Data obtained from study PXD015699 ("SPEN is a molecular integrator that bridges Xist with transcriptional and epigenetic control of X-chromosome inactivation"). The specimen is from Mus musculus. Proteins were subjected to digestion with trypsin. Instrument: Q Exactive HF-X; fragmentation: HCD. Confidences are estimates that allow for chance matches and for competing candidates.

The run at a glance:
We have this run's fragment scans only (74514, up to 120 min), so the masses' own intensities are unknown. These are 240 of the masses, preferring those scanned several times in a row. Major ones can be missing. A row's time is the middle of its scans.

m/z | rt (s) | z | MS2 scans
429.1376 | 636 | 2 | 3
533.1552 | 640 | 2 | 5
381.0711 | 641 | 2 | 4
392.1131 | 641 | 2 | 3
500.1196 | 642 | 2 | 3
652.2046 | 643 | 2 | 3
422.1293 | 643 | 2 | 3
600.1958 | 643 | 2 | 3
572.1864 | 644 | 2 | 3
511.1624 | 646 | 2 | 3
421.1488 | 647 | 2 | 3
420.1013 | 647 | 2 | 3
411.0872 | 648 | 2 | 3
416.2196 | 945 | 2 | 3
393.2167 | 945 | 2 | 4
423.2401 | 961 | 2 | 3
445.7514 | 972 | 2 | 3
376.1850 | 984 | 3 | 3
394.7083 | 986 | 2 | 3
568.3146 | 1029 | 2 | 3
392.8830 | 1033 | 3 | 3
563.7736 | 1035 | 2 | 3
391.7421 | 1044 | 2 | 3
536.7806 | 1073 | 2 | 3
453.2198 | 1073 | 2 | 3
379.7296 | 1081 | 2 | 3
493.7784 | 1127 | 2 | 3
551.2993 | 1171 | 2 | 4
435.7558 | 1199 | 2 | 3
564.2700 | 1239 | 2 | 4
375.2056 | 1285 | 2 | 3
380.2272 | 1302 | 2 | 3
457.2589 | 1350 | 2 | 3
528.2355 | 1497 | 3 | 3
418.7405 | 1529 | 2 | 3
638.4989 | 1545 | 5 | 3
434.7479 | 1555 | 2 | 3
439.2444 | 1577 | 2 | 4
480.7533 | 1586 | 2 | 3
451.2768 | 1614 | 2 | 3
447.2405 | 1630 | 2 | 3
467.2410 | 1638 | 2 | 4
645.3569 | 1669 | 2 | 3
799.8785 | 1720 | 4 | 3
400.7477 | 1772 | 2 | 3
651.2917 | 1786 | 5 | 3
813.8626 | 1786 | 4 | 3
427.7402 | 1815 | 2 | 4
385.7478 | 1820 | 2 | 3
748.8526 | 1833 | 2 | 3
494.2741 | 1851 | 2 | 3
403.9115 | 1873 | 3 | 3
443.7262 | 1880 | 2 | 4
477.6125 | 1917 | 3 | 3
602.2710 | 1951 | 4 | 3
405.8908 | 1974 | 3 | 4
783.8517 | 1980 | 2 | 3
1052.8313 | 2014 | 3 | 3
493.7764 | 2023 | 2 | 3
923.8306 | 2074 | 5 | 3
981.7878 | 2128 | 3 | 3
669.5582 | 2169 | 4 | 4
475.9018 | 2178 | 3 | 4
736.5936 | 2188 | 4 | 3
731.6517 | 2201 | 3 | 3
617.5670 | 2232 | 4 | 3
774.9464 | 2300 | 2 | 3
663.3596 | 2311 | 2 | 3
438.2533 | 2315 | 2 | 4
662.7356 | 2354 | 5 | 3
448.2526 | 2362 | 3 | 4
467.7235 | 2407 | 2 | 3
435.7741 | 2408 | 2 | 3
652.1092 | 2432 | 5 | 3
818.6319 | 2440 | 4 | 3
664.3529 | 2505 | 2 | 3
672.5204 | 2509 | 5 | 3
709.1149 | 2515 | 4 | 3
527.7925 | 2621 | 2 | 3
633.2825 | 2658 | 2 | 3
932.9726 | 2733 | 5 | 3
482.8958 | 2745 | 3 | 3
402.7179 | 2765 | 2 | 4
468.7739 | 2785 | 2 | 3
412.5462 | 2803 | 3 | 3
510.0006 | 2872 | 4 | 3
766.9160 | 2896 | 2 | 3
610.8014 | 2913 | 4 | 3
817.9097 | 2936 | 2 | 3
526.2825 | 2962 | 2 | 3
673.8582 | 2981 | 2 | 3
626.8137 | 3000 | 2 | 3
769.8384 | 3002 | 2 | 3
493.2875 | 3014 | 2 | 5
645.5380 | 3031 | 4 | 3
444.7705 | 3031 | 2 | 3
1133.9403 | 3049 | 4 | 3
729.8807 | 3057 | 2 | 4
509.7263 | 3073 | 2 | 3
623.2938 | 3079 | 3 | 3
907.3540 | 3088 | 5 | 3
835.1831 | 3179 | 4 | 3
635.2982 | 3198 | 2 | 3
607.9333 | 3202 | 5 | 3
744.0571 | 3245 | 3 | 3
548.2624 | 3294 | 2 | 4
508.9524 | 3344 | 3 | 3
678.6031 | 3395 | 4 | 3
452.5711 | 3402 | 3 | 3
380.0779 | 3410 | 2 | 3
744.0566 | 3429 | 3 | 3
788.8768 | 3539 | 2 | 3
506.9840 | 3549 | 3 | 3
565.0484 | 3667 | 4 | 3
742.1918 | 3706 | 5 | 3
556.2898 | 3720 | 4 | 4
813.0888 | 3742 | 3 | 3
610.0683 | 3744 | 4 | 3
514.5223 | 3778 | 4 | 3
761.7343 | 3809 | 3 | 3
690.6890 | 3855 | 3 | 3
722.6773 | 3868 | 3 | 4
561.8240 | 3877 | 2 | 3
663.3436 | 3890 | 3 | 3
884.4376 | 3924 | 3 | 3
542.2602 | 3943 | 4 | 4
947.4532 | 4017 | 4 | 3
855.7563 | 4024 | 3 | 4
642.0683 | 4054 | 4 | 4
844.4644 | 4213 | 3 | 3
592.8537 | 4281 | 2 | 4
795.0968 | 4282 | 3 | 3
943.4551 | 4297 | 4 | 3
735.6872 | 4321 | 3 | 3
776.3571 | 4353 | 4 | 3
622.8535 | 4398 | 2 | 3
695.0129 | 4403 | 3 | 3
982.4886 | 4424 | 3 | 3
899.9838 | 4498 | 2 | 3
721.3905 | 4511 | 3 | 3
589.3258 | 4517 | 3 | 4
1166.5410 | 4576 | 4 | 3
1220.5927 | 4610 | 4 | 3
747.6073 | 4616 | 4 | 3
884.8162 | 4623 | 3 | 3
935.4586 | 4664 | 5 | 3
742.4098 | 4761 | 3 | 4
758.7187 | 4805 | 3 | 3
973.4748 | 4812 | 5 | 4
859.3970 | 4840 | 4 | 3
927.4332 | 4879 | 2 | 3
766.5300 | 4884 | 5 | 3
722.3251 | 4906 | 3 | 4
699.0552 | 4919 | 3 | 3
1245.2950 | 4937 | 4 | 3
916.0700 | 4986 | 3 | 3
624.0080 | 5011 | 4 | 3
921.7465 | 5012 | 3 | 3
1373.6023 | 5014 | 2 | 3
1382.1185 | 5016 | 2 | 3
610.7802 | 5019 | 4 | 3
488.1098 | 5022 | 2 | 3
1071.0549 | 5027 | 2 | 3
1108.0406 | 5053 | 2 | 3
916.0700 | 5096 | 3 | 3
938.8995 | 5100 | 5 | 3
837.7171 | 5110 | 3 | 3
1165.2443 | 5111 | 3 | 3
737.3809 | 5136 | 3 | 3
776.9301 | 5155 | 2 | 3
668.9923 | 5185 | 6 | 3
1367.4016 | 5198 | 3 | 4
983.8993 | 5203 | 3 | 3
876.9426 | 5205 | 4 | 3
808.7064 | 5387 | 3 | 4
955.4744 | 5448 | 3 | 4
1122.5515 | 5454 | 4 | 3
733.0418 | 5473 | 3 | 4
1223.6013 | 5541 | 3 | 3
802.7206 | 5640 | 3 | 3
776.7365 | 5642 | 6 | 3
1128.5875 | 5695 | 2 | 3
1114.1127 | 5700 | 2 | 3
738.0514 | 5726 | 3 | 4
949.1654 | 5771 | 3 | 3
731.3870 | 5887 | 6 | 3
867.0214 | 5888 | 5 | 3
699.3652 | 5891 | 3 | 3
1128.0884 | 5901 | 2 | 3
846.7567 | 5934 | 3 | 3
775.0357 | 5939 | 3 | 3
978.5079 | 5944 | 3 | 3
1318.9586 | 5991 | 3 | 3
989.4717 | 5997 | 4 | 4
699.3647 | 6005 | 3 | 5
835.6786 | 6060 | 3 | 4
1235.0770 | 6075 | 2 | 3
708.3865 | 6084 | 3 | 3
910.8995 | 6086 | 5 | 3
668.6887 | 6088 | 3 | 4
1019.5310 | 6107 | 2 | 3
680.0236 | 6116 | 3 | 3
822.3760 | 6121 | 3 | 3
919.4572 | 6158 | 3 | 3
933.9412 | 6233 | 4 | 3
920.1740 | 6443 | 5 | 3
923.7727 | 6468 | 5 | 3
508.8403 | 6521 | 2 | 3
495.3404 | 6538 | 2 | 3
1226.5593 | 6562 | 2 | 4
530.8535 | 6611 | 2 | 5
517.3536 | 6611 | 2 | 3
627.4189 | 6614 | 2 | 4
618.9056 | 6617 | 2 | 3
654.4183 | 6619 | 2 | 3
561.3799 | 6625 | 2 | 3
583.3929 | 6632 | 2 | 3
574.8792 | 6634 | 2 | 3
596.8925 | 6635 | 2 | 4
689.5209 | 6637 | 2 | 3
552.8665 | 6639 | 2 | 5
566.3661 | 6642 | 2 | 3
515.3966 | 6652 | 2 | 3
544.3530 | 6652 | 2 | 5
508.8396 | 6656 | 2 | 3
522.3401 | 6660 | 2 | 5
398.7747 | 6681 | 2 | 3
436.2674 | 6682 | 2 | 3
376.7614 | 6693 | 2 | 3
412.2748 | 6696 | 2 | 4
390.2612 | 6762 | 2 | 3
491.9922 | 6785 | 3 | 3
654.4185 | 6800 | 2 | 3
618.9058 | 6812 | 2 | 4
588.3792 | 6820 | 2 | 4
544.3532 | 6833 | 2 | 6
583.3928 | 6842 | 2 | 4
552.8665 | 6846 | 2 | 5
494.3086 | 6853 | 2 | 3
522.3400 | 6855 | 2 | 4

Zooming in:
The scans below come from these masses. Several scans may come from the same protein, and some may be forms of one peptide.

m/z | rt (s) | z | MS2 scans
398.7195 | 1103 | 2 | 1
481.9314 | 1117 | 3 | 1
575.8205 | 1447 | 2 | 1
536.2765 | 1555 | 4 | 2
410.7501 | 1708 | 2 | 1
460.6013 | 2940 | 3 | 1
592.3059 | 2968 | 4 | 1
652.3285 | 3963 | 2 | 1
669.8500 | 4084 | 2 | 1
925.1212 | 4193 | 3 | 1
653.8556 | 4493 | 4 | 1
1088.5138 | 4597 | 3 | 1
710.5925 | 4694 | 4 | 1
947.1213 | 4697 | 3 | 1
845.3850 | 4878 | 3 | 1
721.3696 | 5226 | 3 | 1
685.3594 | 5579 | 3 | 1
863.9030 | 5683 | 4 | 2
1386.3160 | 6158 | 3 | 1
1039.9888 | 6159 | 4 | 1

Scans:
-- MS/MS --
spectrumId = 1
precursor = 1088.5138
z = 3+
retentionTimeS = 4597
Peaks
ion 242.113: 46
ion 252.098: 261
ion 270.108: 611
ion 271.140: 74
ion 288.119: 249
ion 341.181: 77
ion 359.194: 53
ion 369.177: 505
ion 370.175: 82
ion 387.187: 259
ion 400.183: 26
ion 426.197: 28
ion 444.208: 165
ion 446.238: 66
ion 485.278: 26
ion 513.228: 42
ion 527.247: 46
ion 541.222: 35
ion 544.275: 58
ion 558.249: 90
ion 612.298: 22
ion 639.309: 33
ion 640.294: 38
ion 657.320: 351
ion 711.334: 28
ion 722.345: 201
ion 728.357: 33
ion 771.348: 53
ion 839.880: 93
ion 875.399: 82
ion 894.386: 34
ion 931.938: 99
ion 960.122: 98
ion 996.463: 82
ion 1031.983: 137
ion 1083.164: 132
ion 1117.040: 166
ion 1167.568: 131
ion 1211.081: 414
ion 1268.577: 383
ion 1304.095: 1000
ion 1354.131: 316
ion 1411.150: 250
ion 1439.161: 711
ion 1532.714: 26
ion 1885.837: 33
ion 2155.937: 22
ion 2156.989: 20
Fragment ions: b3-H2O (270.108) | internal VGN (271.140) | b3 (288.119) | a4 (359.194) | b4-H2O (369.177) | b4 (387.187) | internal NVAD (400.183) | b5-H2O (426.197) | b5 (444.208) | y4 (446.238) | b6-NH3 (541.222) | b6 (558.249) | b7-H2O (639.309) | b7-NH3 (640.294) | b7 (657.320) | b8-NH3 (711.334) | y6 (722.345) | b8 (728.357) | y13²⁺ (771.348) | y14²⁺ (839.880) | y15²⁺ (875.399) | y8 (894.386) | y16²⁺ (931.938) | y17²⁺ (996.463) | y18²⁺ (1031.983) | y20²⁺ (1117.040) | y21²⁺ (1167.568) | y22²⁺ (1211.081) | y23²⁺ (1268.577) | y24²⁺ (1304.095) | y27²⁺ (1439.161)
Peptide: (ac)-ASSVGNVADSTGLAELAHREYQAGDFEAAER
Match confidence: very high
Source protein: a variant or close relative of UDP-N-acetylglucosamine--peptide N-acetylglucosaminyltransferase 110 kDa subunit (Ogt, Q8CGY8)

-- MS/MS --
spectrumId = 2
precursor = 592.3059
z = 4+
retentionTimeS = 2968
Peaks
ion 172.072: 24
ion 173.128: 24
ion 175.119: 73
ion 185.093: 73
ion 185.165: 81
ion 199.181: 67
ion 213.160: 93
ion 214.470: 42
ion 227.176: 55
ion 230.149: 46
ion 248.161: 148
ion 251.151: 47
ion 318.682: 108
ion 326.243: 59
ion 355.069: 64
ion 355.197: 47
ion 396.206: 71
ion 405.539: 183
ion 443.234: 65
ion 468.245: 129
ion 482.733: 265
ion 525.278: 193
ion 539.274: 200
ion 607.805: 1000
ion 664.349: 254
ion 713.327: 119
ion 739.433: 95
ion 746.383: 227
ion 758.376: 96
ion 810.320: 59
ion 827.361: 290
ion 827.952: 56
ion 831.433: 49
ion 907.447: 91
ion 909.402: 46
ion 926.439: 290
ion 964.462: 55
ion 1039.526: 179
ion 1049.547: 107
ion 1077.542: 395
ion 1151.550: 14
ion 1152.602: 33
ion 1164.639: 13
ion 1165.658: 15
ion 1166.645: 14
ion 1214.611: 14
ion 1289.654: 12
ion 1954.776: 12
Fragment ions: internal NG (172.072) | internal LV-CO (185.165) | internal IL-CO (199.181) | internal LV (213.160) | internal IL (227.176) | y2-H2O (230.149) | y2 (248.161) | internal IH (251.151) | internal ILV (326.243) | b11³⁺ (405.539) | b12³⁺ (443.234) | y4 (468.245) | b9²⁺ (482.733) | b10²⁺ (539.274) | b11²⁺ (607.805) | b6 (664.349) | y6 (713.327) | y7 (827.361) | b8 (907.447) | y8-NH3 (909.402) | y8 (926.439) | b9 (964.462) | y9 (1039.526) | a10 (1049.547) | b10 (1077.542) | y10 (1152.602) | b11 (1214.611) | y11 (1289.654)
Peptide: AADRIHQDGIHILVNMNGYTK
Match confidence: very high
Source protein: UDP-N-acetylglucosamine--peptide N-acetylglucosaminyltransferase 110 kDa subunit (Ogt, Q8CGY8)

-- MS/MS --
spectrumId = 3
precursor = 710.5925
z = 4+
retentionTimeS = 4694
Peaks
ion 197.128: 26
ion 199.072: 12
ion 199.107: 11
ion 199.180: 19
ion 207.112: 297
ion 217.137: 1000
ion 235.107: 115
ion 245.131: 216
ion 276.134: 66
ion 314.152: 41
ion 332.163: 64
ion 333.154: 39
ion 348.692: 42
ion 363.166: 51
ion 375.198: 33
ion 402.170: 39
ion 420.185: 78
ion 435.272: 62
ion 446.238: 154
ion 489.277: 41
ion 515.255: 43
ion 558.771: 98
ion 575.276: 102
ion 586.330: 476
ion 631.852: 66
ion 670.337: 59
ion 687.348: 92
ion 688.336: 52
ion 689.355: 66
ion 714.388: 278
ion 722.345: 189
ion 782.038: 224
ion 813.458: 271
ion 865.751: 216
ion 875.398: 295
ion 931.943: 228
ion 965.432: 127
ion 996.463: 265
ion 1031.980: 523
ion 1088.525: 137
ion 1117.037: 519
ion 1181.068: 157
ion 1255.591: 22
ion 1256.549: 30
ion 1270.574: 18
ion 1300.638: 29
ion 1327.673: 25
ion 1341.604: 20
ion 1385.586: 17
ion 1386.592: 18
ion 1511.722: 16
Fragment ions: internal SF-CO (207.112) | a2 (217.137) | internal SF (235.107) | b2 (245.131) | internal FQ (276.134) | b3-H2O (314.152) | b3 (332.163) | internal FQG (333.154) | internal SFQ (363.166) | y3 (375.198) | internal SFQG (420.185) | y4 (446.238) | y5 (575.276) | y6 (722.345) | y23³⁺ (865.751) | y15²⁺ (875.398) | y16²⁺ (931.943) | y9 (965.432) | y17²⁺ (996.463) | y18²⁺ (1031.980) | y19²⁺ (1088.525) | y20²⁺ (1117.037) | y21²⁺ (1181.068) | y11 (1256.549) | y12 (1385.586) | y12 isotope (1386.592)
Peptide: MLSFQGLAELAHREYQAGDFEAAER
Match confidence: very high
Source protein: UDP-N-acetylglucosamine--peptide N-acetylglucosaminyltransferase 110 kDa subunit (Ogt, Q8CGY8)

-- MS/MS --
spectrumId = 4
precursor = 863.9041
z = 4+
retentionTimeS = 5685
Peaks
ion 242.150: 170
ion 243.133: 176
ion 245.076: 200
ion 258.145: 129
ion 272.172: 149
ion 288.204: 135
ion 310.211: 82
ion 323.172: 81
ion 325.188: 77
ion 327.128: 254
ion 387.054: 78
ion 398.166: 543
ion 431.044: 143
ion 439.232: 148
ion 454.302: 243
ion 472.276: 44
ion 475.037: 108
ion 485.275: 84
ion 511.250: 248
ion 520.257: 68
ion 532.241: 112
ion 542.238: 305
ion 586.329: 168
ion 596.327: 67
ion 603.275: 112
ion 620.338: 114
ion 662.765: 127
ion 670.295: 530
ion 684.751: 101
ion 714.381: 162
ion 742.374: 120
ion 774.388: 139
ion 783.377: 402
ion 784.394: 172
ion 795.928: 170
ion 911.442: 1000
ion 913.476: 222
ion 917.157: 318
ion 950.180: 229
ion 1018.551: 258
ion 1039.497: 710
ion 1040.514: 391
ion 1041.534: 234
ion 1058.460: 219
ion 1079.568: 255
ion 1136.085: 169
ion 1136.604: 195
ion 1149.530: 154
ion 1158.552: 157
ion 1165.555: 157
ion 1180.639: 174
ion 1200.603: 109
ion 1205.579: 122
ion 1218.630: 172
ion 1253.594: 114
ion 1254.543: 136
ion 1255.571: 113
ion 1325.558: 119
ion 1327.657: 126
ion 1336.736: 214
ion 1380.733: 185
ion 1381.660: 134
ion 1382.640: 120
Fragment ions: internal GAL (242.150) | y3 (439.232) | internal TLKE (472.276) | y9-H2O²⁺ (511.250) | y9²⁺ (520.257) | internal PTFAD (532.241) | y4 (542.238) | internal PTFADA (603.275) | y5 (670.295) | y6 (783.377) | y8 (911.442) | y9 (1039.497) | y18-H2O²⁺ (1040.514) | b11-H2O (1149.530) | y11 (1253.594) | y12 (1381.660)
Peptide: ISPTFADAYSNMGNTLKEMQDVQGALQCYTR
Match confidence: high
Source protein: UDP-N-acetylglucosamine--peptide N-acetylglucosaminyltransferase 110 kDa subunit (Ogt, Q8CGY8)

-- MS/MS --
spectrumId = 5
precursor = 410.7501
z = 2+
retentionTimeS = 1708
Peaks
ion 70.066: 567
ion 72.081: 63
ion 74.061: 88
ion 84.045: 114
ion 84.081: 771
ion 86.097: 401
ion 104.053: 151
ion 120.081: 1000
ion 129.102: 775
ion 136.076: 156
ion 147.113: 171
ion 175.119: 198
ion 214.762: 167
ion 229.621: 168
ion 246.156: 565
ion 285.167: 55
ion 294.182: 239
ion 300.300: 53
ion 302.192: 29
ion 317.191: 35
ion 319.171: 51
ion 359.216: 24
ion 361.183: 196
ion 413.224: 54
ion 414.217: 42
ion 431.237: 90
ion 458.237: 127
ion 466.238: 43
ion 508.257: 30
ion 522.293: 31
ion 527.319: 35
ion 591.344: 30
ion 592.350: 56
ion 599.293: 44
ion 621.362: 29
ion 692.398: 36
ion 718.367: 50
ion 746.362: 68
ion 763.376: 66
Fragment ions: immonium V (72.081) | immonium K-NH3 (84.081) | immonium L/I (86.097) | immonium F (120.081) | y1-H2O (129.102) | y1 (147.113) | y2 (294.182) | y4 (522.293) | b5 (527.319) | y5 (621.362) | y6 (692.398)
Peptide: KAVIDFK
Match confidence: very high
Source protein: UDP-N-acetylglucosamine--peptide N-acetylglucosaminyltransferase 110 kDa subunit (Ogt, Q8CGY8)

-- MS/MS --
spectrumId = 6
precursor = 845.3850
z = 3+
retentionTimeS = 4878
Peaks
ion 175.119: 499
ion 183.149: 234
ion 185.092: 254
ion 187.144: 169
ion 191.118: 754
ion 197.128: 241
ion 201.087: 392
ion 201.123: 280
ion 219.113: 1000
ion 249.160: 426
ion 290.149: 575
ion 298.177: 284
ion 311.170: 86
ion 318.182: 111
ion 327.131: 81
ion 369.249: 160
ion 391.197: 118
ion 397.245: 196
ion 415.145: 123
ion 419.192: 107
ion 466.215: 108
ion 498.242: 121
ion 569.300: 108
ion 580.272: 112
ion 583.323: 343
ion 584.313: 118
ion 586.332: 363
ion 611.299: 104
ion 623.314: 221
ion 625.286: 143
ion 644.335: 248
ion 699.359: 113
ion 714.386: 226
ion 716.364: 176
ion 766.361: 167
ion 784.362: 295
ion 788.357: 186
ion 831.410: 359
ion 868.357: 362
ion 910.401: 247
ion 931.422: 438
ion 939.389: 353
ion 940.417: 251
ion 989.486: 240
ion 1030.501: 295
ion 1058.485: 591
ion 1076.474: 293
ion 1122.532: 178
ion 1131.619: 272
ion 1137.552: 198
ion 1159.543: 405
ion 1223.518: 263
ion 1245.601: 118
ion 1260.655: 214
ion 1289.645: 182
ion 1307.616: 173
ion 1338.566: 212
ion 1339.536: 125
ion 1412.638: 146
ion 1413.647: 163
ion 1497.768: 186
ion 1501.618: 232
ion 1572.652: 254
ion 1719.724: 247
Fragment ions: y1 (175.119) | a2 (191.118) | b2 (219.113) | b3 (290.149) | internal PSL (298.177) | internal VFA (318.182) | a4 (391.197) | internal PSLV (397.245) | b4 (419.192) | b5-H2O (498.242) | y5 (625.286) | b7 (716.364) | y8 (868.357) | y9 (939.389) | y19²⁺ (1058.485) | y10 (1076.474) | y11 (1223.518) | y12 (1338.566) | y13 (1501.618) | y14 (1572.652) | y15 (1719.724)
Peptide: AFAEPSLVFAYDFHAGGETMMSR
Match confidence: very high
Source protein: PAN2-PAN3 deadenylation complex subunit Pan3 (Pan3, Q640Q5)

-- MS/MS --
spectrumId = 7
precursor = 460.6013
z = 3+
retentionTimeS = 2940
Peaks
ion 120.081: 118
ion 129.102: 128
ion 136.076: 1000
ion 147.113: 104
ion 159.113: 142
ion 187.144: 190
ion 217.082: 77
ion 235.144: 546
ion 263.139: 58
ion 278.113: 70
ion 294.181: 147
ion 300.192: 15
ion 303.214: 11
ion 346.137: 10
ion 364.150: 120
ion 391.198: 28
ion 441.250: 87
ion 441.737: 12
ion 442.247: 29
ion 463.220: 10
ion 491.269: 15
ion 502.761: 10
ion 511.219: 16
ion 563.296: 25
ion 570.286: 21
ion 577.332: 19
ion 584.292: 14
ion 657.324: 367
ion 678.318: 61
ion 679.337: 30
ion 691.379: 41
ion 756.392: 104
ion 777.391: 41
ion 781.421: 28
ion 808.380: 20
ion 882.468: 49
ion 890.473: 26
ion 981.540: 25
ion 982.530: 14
Fragment ions: immonium Y (136.076) | a2 (159.113) | b3 (300.192) | y2 (303.214) | y7²⁺ (441.737) | y8²⁺ (491.269) | y6 (781.421) | y7 (882.468) | y8 (981.540)
Peptide: SVLVVTYSDLKR
Match confidence: high
Source protein: PAN2-PAN3 deadenylation complex subunit Pan3 (Pan3, Q640Q5)

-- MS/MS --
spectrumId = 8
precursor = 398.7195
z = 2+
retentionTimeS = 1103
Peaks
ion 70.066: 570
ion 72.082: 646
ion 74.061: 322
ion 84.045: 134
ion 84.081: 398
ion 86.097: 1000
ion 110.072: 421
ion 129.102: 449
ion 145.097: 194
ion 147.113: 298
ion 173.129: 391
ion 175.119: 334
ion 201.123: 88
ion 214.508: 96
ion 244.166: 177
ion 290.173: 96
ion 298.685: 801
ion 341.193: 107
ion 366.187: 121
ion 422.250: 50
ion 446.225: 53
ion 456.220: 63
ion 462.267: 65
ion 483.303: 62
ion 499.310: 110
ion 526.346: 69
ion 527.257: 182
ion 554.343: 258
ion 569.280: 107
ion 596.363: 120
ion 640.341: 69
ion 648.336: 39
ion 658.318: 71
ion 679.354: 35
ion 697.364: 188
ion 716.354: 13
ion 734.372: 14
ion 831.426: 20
Fragment ions: immonium V (72.082) | immonium K-NH3 (84.081) | immonium L/I (86.097) | immonium H (110.072) | a2 (129.102) | y1 (147.113) | y3 (341.193) | y4 (456.220) | y5 (527.257) | y6 (640.341) | y7-H2O (679.354) | y7 (697.364)
Peptide: VGIADGHK
Match confidence: very high
Source protein: ATP-dependent 6-phosphofructokinase, platelet type (Pfkp, Q9WUA3)

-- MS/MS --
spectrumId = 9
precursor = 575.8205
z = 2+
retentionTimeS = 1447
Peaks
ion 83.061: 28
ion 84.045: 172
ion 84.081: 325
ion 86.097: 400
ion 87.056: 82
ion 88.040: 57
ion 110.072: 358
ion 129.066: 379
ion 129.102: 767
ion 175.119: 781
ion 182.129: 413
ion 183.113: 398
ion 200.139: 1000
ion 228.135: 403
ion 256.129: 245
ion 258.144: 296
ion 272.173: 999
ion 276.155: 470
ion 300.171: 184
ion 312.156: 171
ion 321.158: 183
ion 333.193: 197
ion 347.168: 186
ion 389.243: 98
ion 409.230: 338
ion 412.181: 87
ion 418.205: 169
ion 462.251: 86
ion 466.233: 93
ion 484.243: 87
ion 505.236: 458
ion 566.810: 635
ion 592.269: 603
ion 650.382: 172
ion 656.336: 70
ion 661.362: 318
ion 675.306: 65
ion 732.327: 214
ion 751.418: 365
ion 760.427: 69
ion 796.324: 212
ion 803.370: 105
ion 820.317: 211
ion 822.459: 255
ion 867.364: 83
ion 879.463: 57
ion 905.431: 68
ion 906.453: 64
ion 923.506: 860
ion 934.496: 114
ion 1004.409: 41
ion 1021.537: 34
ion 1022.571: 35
Fragment ions: immonium Q-NH3 (84.045) | immonium L/I (86.097) | immonium H (110.072) | y1 (175.119) | a2 (200.139) | b2 (228.135) | y2 (272.173) | b3-NH3 (312.156) | y3 (409.230) | y8²⁺ (462.251) | b5-NH3 (484.243) | precursor-H2O²⁺ (566.810) | y5 (650.382) | y6 (751.418) | y7 (822.459) | b8 (879.463) | y8 (923.506) | y9 (1022.571)
Peptide: QVTATQLHPR
Match confidence: very high
Source protein: Predicted gene 4779 (Gm4779, A0A1B0GR91)

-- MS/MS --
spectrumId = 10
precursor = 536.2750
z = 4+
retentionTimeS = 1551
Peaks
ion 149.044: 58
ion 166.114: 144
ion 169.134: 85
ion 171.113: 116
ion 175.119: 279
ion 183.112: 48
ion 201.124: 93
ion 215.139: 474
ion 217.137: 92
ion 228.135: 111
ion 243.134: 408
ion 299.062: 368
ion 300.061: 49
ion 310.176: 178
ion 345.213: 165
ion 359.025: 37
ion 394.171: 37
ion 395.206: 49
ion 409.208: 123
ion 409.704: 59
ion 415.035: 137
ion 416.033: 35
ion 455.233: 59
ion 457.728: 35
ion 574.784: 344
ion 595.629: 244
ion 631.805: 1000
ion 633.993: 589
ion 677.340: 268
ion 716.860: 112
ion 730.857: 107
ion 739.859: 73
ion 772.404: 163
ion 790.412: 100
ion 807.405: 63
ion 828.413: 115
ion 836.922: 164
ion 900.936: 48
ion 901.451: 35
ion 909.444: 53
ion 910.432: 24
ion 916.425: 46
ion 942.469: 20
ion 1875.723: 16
Fragment ions: -
Peptide: none found

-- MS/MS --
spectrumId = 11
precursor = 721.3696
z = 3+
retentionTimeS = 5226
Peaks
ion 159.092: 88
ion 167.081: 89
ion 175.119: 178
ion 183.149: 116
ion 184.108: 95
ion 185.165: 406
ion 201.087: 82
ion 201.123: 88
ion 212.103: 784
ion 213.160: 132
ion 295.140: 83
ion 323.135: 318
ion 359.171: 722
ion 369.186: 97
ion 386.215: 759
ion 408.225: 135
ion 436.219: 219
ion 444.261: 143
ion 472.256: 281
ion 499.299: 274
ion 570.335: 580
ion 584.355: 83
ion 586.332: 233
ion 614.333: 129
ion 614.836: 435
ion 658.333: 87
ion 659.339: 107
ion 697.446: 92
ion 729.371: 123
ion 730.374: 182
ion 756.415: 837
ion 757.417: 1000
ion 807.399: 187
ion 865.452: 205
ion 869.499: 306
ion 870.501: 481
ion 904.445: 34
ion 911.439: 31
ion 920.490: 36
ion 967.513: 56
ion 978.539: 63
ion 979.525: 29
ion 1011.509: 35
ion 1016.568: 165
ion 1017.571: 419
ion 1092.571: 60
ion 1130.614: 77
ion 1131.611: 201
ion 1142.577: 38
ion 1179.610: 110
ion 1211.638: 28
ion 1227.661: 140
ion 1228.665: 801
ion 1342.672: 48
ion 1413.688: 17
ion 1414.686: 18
Fragment ions: y1 (175.119) | a3 (295.140) | b3 (323.135) | a4 (408.225) | b4 (436.219) | y14²⁺ (807.399) | y7 (865.452) | y16²⁺ (920.490) | y8 (978.539) | y9 (1092.571) | y10 (1179.610) | y11 (1342.672)
Peptide: (pyro)-QNPLLAEAYSNLGNVYKER
Match confidence: high
Source protein: UDP-N-acetylglucosamine--peptide N-acetylglucosaminyltransferase 110 kDa subunit (Ogt, Q8CGY8)
Likely co-fragmented peptide: LVPNFLWAIPNR, charge 2, m/z 720.41; its peaks: b2 (213.160) | y3 (386.215) | y4 (499.299) | y5 (570.335) | y6 (756.415) | y7 (869.499) | y8 (1016.568) | y9 (1130.614) | y10 (1227.661)

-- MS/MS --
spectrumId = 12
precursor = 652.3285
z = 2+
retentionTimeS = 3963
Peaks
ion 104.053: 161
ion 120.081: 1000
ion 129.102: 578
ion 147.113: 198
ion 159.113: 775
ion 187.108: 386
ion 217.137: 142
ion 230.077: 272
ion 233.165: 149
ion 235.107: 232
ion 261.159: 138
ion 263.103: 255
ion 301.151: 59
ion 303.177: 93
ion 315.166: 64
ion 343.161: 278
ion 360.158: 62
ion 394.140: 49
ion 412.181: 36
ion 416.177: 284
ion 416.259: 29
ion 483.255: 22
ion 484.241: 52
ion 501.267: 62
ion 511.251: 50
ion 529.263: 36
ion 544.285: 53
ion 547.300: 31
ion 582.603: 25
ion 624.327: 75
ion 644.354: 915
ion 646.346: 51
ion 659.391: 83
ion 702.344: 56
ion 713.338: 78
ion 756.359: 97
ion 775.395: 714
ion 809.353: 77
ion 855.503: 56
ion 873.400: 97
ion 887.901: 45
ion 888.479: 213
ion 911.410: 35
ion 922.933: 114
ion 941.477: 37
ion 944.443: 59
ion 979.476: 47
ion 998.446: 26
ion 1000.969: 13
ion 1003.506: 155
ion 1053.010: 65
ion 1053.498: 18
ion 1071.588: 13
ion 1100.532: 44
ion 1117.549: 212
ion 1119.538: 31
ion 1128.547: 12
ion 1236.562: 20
Fragment ions: immonium M (104.053) | a2 (159.113) | b2 (187.108) | internal ND (230.077) | b3 (301.151) | y3 (303.177) | internal NDI (343.161) | internal DIM (360.158) | b4 (416.177) | y4 (416.259) | a5 (501.267) | b5-H2O (511.251) | b5 (529.263) | y5 (547.300) | y6 (644.354) | y7 (775.395) | y8 (888.479) | y9 (1003.506) | y10-NH3 (1100.532) | y10 (1117.549)
Peptide: SVNDIMPMIGAR
Match confidence: very high
Source protein: PAN2-PAN3 deadenylation complex subunit Pan3 (Pan3, Q640Q5)

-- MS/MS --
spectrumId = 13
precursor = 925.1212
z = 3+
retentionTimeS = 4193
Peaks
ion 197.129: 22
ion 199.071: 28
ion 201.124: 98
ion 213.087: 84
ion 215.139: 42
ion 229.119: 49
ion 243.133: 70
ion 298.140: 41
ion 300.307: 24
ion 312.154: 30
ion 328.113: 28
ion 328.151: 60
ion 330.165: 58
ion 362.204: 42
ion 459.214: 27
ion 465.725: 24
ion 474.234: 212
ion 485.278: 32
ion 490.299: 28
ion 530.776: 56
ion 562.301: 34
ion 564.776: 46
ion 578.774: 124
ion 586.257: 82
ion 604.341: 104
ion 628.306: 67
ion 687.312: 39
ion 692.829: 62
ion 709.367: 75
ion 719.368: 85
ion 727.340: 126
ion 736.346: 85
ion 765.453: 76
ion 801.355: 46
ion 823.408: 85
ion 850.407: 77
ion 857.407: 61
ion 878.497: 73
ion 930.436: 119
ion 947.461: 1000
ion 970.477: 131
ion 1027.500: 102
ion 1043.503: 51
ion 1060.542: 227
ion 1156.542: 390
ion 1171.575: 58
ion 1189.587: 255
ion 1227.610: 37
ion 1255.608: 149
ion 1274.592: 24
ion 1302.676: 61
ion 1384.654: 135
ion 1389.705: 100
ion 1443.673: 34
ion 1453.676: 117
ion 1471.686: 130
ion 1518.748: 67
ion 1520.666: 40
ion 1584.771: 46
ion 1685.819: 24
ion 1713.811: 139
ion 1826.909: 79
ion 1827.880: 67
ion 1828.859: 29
Fragment ions: internal SI (201.124) | internal IE-CO (215.139) | internal EV (229.119) | internal IE (243.133) | internal ESI-H2O (312.154) | internal ESI (330.165) | y3 (362.204) | y8-NH3²⁺ (465.725) | y8²⁺ (474.234) | y4 (490.299) | y9²⁺ (530.776) | b4 (562.301) | b10²⁺ (578.774) | y5 (604.341) | b11²⁺ (628.306) | internal PMDNKT (687.312) | b12²⁺ (692.829) | b5 (709.367) | y6 (719.368) | b13-H2O²⁺ (727.340) | b13²⁺ (736.346) | b7 (823.408) | y7 (850.407) | b15²⁺ (857.407) | y8-NH3 (930.436) | y8 (947.461) | b8 (970.477) | b9 (1027.500) | y9 (1060.542) | b10 (1156.542) | y10-H2O (1171.575) | y10 (1189.587) | a11 (1227.610) | b11 (1255.608) | y11 (1302.676) | b12 (1384.654) | y12 (1389.705) | b13-H2O (1453.676) | b13 (1471.686) | y13 (1518.748) | b14 (1584.771) | a15 (1685.819) | b15 (1713.811) | b16 (1826.909)
Peptide: IREYFGGFGEVESIELPMDNKTNK
Match confidence: very high
Source protein: Heterogeneous nuclear ribonucleoprotein D0 (Hnrnpd, Q60668)

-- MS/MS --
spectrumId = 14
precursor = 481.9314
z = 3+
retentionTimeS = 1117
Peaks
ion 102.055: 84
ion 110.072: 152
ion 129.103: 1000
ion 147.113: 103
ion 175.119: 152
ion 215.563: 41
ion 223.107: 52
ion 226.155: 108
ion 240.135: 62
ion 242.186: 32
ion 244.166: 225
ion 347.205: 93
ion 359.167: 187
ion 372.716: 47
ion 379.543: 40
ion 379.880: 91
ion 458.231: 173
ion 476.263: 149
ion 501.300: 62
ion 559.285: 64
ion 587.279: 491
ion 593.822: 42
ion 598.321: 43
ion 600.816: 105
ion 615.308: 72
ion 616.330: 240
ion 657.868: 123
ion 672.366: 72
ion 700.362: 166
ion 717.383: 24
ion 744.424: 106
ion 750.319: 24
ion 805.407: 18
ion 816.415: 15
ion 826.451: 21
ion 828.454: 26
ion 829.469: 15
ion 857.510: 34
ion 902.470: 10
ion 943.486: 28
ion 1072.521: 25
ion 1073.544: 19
Fragment ions: immonium E (102.055) | y1-H2O (129.103) | y1 (147.113) | y2-H2O (226.155) | internal LK (242.186) | y2 (244.166) | b3 (359.167) | y6²⁺ (372.716) | b4 (458.231) | y4 (501.300) | a5 (559.285) | b5 (587.279) | y5-H2O (598.321) | b10²⁺ (600.816) | y5 (616.330) | a6 (672.366) | b6 (700.362) | y6 (744.424) | b7 (828.454) | y7 (857.510) | b8 (943.486) | b9 (1072.521)
Peptide: RSDVELKDEKPK
Match confidence: very high
Source protein: UPF3 regulator of nonsense transcripts homolog B (yeast) (Upf3b, Q3ULL6)

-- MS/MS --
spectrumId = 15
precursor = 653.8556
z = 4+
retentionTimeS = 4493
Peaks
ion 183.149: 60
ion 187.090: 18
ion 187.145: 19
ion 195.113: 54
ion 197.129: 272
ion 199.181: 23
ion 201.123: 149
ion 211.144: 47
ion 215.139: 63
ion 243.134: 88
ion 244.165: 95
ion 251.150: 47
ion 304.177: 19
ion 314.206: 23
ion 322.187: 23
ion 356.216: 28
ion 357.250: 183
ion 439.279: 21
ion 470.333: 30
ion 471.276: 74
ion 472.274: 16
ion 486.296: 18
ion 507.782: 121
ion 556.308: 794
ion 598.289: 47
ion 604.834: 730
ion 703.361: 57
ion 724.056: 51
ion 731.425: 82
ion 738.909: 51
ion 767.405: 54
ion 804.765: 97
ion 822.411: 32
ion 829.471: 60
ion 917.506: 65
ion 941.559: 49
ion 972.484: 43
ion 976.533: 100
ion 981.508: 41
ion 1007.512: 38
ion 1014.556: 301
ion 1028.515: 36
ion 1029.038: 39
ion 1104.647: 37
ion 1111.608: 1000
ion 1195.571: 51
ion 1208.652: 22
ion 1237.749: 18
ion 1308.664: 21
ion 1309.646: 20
Fragment ions: b2 (201.123) | b3 (314.206) | y3 (357.250) | y4 (470.333) | y18³⁺ (724.056) | y20³⁺ (804.765) | y7 (829.471) | y8 (976.533) | b17²⁺ (1007.512) | y17²⁺ (1029.038)
Peptide: SILEIMHKEAQDIKFTEEIPLK
Match confidence: high
Source protein: Insulin-like growth factor 2 mRNA-binding protein 3 (Igf2bp3, Q9CPN8)

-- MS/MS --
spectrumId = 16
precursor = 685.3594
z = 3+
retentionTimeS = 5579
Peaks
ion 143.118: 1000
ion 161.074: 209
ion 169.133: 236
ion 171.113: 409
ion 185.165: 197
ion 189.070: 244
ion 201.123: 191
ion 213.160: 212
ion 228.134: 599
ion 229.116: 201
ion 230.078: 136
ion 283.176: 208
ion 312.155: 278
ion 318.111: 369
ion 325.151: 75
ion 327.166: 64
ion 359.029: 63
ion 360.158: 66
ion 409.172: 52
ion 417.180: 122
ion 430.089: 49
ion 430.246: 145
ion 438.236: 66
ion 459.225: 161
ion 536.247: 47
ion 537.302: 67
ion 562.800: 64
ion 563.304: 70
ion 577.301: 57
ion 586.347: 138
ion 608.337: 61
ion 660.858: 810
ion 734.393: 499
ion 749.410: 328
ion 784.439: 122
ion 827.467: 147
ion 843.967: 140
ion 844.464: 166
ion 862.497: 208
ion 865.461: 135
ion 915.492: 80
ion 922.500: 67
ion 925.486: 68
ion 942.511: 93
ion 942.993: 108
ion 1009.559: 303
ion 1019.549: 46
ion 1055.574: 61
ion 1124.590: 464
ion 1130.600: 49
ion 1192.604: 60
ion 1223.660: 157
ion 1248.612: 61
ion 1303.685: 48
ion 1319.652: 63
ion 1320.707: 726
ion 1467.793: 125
Fragment ions: a2 (143.118) | internal GM-CO (161.074) | b2 (171.113) | internal GM (189.070) | b3 (228.134) | internal PVD (312.155) | internal GME (318.111) | internal MEV (360.158) | internal GMEV (417.180) | y3 (430.246) | internal FPVD (459.225) | y8²⁺ (562.800) | y8²⁺ isotope (563.304) | y4 (586.347) | y10²⁺ (660.858) | y11²⁺ (734.393) | y5 (749.410) | y6 (862.497) | y7 (1009.559) | y8 (1124.590) | y9 (1223.660) | y10-NH3 (1303.685) | y10 (1320.707) | y11 (1467.793)
Peptide: GLGMEVFPVDFIYRPWK
Match confidence: very high
Source protein: CCR4-NOT transcription complex subunit 1 (Cnot1, Q6ZQ08)

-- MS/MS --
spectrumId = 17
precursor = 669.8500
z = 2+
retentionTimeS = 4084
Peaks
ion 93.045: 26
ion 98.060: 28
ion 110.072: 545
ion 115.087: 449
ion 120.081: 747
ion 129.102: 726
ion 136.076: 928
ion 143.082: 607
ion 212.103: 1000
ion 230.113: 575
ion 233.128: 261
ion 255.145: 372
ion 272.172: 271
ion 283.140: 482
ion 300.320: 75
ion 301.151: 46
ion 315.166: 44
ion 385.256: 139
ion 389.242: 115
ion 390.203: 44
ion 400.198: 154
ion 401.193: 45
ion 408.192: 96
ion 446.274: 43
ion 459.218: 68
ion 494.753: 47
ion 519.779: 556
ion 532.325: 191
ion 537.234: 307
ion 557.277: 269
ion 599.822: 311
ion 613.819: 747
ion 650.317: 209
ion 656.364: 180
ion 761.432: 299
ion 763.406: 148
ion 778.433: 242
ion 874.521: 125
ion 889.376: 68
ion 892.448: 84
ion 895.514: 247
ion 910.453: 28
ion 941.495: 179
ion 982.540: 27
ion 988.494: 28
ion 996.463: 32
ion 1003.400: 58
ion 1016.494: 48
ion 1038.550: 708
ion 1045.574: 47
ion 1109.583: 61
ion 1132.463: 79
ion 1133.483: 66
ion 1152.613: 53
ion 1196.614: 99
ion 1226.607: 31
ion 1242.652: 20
Fragment ions: a2 (115.087) | immonium F (120.081) | y1-H2O (129.102) | immonium Y (136.076) | b2 (143.082) | b3-H2O (212.103) | b3 (230.113) | b4-H2O (283.140) | b4 (301.151) | y3 (389.242) | internal FEI (390.203) | internal PYF (408.192) | y8²⁺ (519.779) | internal PYFE (537.234) | internal PYFEI (650.317) | internal PYFEIL (763.406) | y6 (778.433) | y7 (941.495) | y8 (1038.550) | y9 (1109.583) | y10 (1196.614)
Peptide: AASAPYFEILEK
Match confidence: very high
Source protein: Gamma-tubulin complex component 2 (Tubgcp2, Q921G8)
Likely co-fragmented peptide: VYHPDYNNELTQFLPR, charge 3, m/z 669.33; its peaks: y2 (272.172) | y3 (385.256) | b3 (400.198) | y4 (532.325) | y6 (761.432) | b9 (1132.463)

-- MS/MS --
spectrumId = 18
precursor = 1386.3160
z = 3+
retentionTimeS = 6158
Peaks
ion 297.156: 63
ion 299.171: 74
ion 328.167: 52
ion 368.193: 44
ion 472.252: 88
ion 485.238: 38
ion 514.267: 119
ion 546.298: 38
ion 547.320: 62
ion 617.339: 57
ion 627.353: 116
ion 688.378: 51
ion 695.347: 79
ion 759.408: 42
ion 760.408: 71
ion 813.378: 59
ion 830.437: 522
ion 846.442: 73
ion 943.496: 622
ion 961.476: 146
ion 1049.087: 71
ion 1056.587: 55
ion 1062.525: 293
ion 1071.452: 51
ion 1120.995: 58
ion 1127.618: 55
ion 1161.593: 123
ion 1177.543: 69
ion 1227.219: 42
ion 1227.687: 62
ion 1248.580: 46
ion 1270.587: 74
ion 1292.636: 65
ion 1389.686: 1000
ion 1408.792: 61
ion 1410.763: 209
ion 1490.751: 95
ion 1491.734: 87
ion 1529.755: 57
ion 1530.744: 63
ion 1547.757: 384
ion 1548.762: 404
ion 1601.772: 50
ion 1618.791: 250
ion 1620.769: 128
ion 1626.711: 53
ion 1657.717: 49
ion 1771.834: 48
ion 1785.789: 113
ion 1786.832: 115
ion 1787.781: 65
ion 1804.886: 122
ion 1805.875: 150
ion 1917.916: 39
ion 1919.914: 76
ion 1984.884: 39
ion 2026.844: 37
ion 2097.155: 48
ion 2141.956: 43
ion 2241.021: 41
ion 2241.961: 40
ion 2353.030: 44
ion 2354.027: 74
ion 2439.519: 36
Fragment ions: b3 (299.171) | internal PMV (328.167) | b5 (485.238) | y5 (547.320) | y13²⁺ (695.347) | y8 (830.437) | y9 (961.476) | y10 (1062.525) | y11 (1161.593) | y12 (1292.636) | y13 (1389.686) | y15-H2O (1529.755) | y15 (1547.757) | y15 isotope (1548.762) | y16-NH3 (1601.772) | y16 (1618.791) | y17 (1804.886) | y17 isotope (1805.875)
Peptide: GQLADVCLDTPLCNGHTTGM(ox)D(-h2o)VLWAGTPMVTMPGETLASR
Match confidence: very low
Could also be: GQLADVCLD(-h2o)TPLCNGHTTGM(ox)DVLWAGTPMVTMPGETLASR - very low; GQLADVCLDT(-h2o)PLCNGHTTGM(ox)DVLWAGTPMVTMPGETLASR - very low; GQLADVCLDTPLCNGHT(-h2o)TGM(ox)DVLWAGTPMVTMPGETLASR - very low
Localization is not certain.
Source protein: UDP-N-acetylglucosamine--peptide N-acetylglucosaminyltransferase 110 kDa subunit (Ogt, Q8CGY8), if the peptide is right

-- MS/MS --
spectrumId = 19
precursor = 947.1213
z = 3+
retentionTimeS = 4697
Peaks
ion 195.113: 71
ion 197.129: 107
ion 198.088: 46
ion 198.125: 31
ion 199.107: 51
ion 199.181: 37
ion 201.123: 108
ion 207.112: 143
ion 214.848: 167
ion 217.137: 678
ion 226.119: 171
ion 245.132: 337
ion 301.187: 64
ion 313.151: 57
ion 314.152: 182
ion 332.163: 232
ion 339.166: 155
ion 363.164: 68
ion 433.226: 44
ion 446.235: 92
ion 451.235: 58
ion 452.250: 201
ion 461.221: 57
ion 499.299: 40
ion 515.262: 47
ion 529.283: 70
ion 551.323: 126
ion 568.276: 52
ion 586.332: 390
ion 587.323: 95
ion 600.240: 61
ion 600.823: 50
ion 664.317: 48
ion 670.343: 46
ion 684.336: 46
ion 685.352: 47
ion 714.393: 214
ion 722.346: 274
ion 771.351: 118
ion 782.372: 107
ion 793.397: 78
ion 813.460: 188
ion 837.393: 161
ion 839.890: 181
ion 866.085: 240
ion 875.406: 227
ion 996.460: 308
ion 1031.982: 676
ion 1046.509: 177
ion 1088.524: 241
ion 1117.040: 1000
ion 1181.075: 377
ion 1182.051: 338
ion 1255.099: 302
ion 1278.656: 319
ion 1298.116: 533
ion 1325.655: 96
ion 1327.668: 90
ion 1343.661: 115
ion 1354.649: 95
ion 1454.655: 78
Same neutral mass as scan 3, in a different charge state and at about the same time. Recurring here: that scan's y4, y6, y15²⁺, y17²⁺, y18²⁺, y19²⁺, y20²⁺ and y21²⁺.
Fragment ions: internal LS (201.123) | a2 (217.137) | b2 (245.132) | b3-H2O (314.152) | b3 (332.163) | internal SFQ (363.164) | y4 (446.235) | b4-H2O (461.221) | b6 (664.317) | y6 (722.346) | y13²⁺ (771.351) | y14²⁺ (839.890) | y15²⁺ (875.406) | y17²⁺ (996.460) | y18²⁺ (1031.982) | y19²⁺ (1088.524) | y20²⁺ (1117.040) | y21²⁺ (1181.075) | y23²⁺ (1298.116) | y24²⁺ (1354.649)
Peptide: MLSFQGLAELAHREYQAGDFEAAER
Match confidence: very high
Source protein: UDP-N-acetylglucosamine--peptide N-acetylglucosaminyltransferase 110 kDa subunit (Ogt, Q8CGY8)

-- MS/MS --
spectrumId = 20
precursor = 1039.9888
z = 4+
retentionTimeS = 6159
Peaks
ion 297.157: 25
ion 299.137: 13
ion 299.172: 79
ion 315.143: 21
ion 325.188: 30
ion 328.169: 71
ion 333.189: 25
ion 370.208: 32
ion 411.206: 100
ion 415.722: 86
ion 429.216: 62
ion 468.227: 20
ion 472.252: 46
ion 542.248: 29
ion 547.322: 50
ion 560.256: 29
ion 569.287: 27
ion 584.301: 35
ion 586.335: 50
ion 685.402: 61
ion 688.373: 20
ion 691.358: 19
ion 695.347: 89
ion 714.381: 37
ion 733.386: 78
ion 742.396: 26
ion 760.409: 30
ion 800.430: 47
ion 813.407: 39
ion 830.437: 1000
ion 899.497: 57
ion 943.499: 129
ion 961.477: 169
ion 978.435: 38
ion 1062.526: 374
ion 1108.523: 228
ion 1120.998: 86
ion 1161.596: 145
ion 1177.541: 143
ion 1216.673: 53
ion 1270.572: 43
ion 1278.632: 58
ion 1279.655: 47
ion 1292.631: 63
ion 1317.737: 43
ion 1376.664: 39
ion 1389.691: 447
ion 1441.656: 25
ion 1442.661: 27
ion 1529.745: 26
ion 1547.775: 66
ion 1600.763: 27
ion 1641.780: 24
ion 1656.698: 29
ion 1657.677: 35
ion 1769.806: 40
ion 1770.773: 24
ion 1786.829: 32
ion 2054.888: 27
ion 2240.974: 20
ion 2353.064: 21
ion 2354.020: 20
Fragment ions: b3 (299.172) | internal WAG (315.143) | internal PMV (328.169) | y3 (333.189) | b4 (370.208) | y8²⁺ (415.722) | internal TPMV (429.216) | y5 (547.322) | internal PMVTM (560.256) | b6 (584.301) | y13²⁺ (695.347) | y7 (733.386) | y8-NH3 (813.407) | y8 (830.437) | y9 (961.477) | y10 (1062.526) | y11 (1161.596) | y12 (1292.631) | y13 (1389.691) | y15-H2O (1529.745) | b23 (2353.064)
Peptide: GQLADVCLDTPLCNGHTTGM(ox)D(-h2o)VLWAGTPMVTMPGETLASR
Match confidence: very low
Could also be: GQLADVCLD(-h2o)TPLCNGHTTGM(ox)DVLWAGTPMVTMPGETLASR - very low; GQLADVCLDT(-h2o)PLCNGHTTGM(ox)DVLWAGTPMVTMPGETLASR - very low; GQLADVCLDTPLCNGHT(-h2o)TGM(ox)DVLWAGTPMVTMPGETLASR - very low
Localization is not certain.
Source protein: UDP-N-acetylglucosamine--peptide N-acetylglucosaminyltransferase 110 kDa subunit (Ogt, Q8CGY8), if the peptide is right

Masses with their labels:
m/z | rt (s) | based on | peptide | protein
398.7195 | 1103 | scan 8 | VGIADGHK | Pfkp
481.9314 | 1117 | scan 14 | RSDVELKDEKPK | Upf3b
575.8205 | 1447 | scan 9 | QVTATQLHPR | Predicted gene 4779 (A0A1B0GR91)
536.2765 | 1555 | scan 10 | not assigned | -
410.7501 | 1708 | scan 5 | KAVIDFK | Ogt
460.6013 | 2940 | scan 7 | SVLVVTYSDLKR | Pan3
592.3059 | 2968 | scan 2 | AADRIHQDGIHILVNMNGYTK | Ogt
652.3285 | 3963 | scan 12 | SVNDIMPMIGAR | Pan3
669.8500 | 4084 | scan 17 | AASAPYFEILEK | Tubgcp2
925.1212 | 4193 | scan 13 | IREYFGGFGEVESIELPMDNKTNK | Hnrnpd
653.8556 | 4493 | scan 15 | SILEIMHKEAQDIKFTEEIPLK | Igf2bp3
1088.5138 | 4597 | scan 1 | (ac)-ASSVGNVADSTGLAELAHREYQAGDFEAAER | a variant or close relative of Ogt
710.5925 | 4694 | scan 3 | MLSFQGLAELAHREYQAGDFEAAER | Ogt
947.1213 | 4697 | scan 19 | MLSFQGLAELAHREYQAGDFEAAER | Ogt
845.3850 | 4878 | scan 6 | AFAEPSLVFAYDFHAGGETMMSR | Pan3
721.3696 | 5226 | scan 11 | (pyro)-QNPLLAEAYSNLGNVYKER | Ogt
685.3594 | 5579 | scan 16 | GLGMEVFPVDFIYRPWK | Cnot1
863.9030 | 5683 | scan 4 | ISPTFADAYSNMGNTLKEMQDVQGALQCYTR | Ogt
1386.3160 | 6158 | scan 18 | GQLADVCLDTPLCNGHTTGM(ox)D(-h2o)VLWAGTPMVTMPGETLASR (only a guess) | Ogt, if the peptide is right
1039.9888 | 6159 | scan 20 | GQLADVCLDTPLCNGHTTGM(ox)D(-h2o)VLWAGTPMVTMPGETLASR (only a guess) | Ogt, if the peptide is right

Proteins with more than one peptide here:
- Scans 1, 2, 3, 4, 5, 11 and 19: 6 peptides of UDP-N-acetylglucosamine--peptide N-acetylglucosaminyltransferase 110 kDa subunit (Ogt, Q8CGY8) or of its close relatives. Scans 18 and 20 may belong here too.
- Scans 6, 7 and 12: 3 peptides of PAN2-PAN3 deadenylation complex subunit Pan3 (Pan3, Q640Q5). These scans cover residues 559-581, 741-752 and 859-870 of its 887 residues.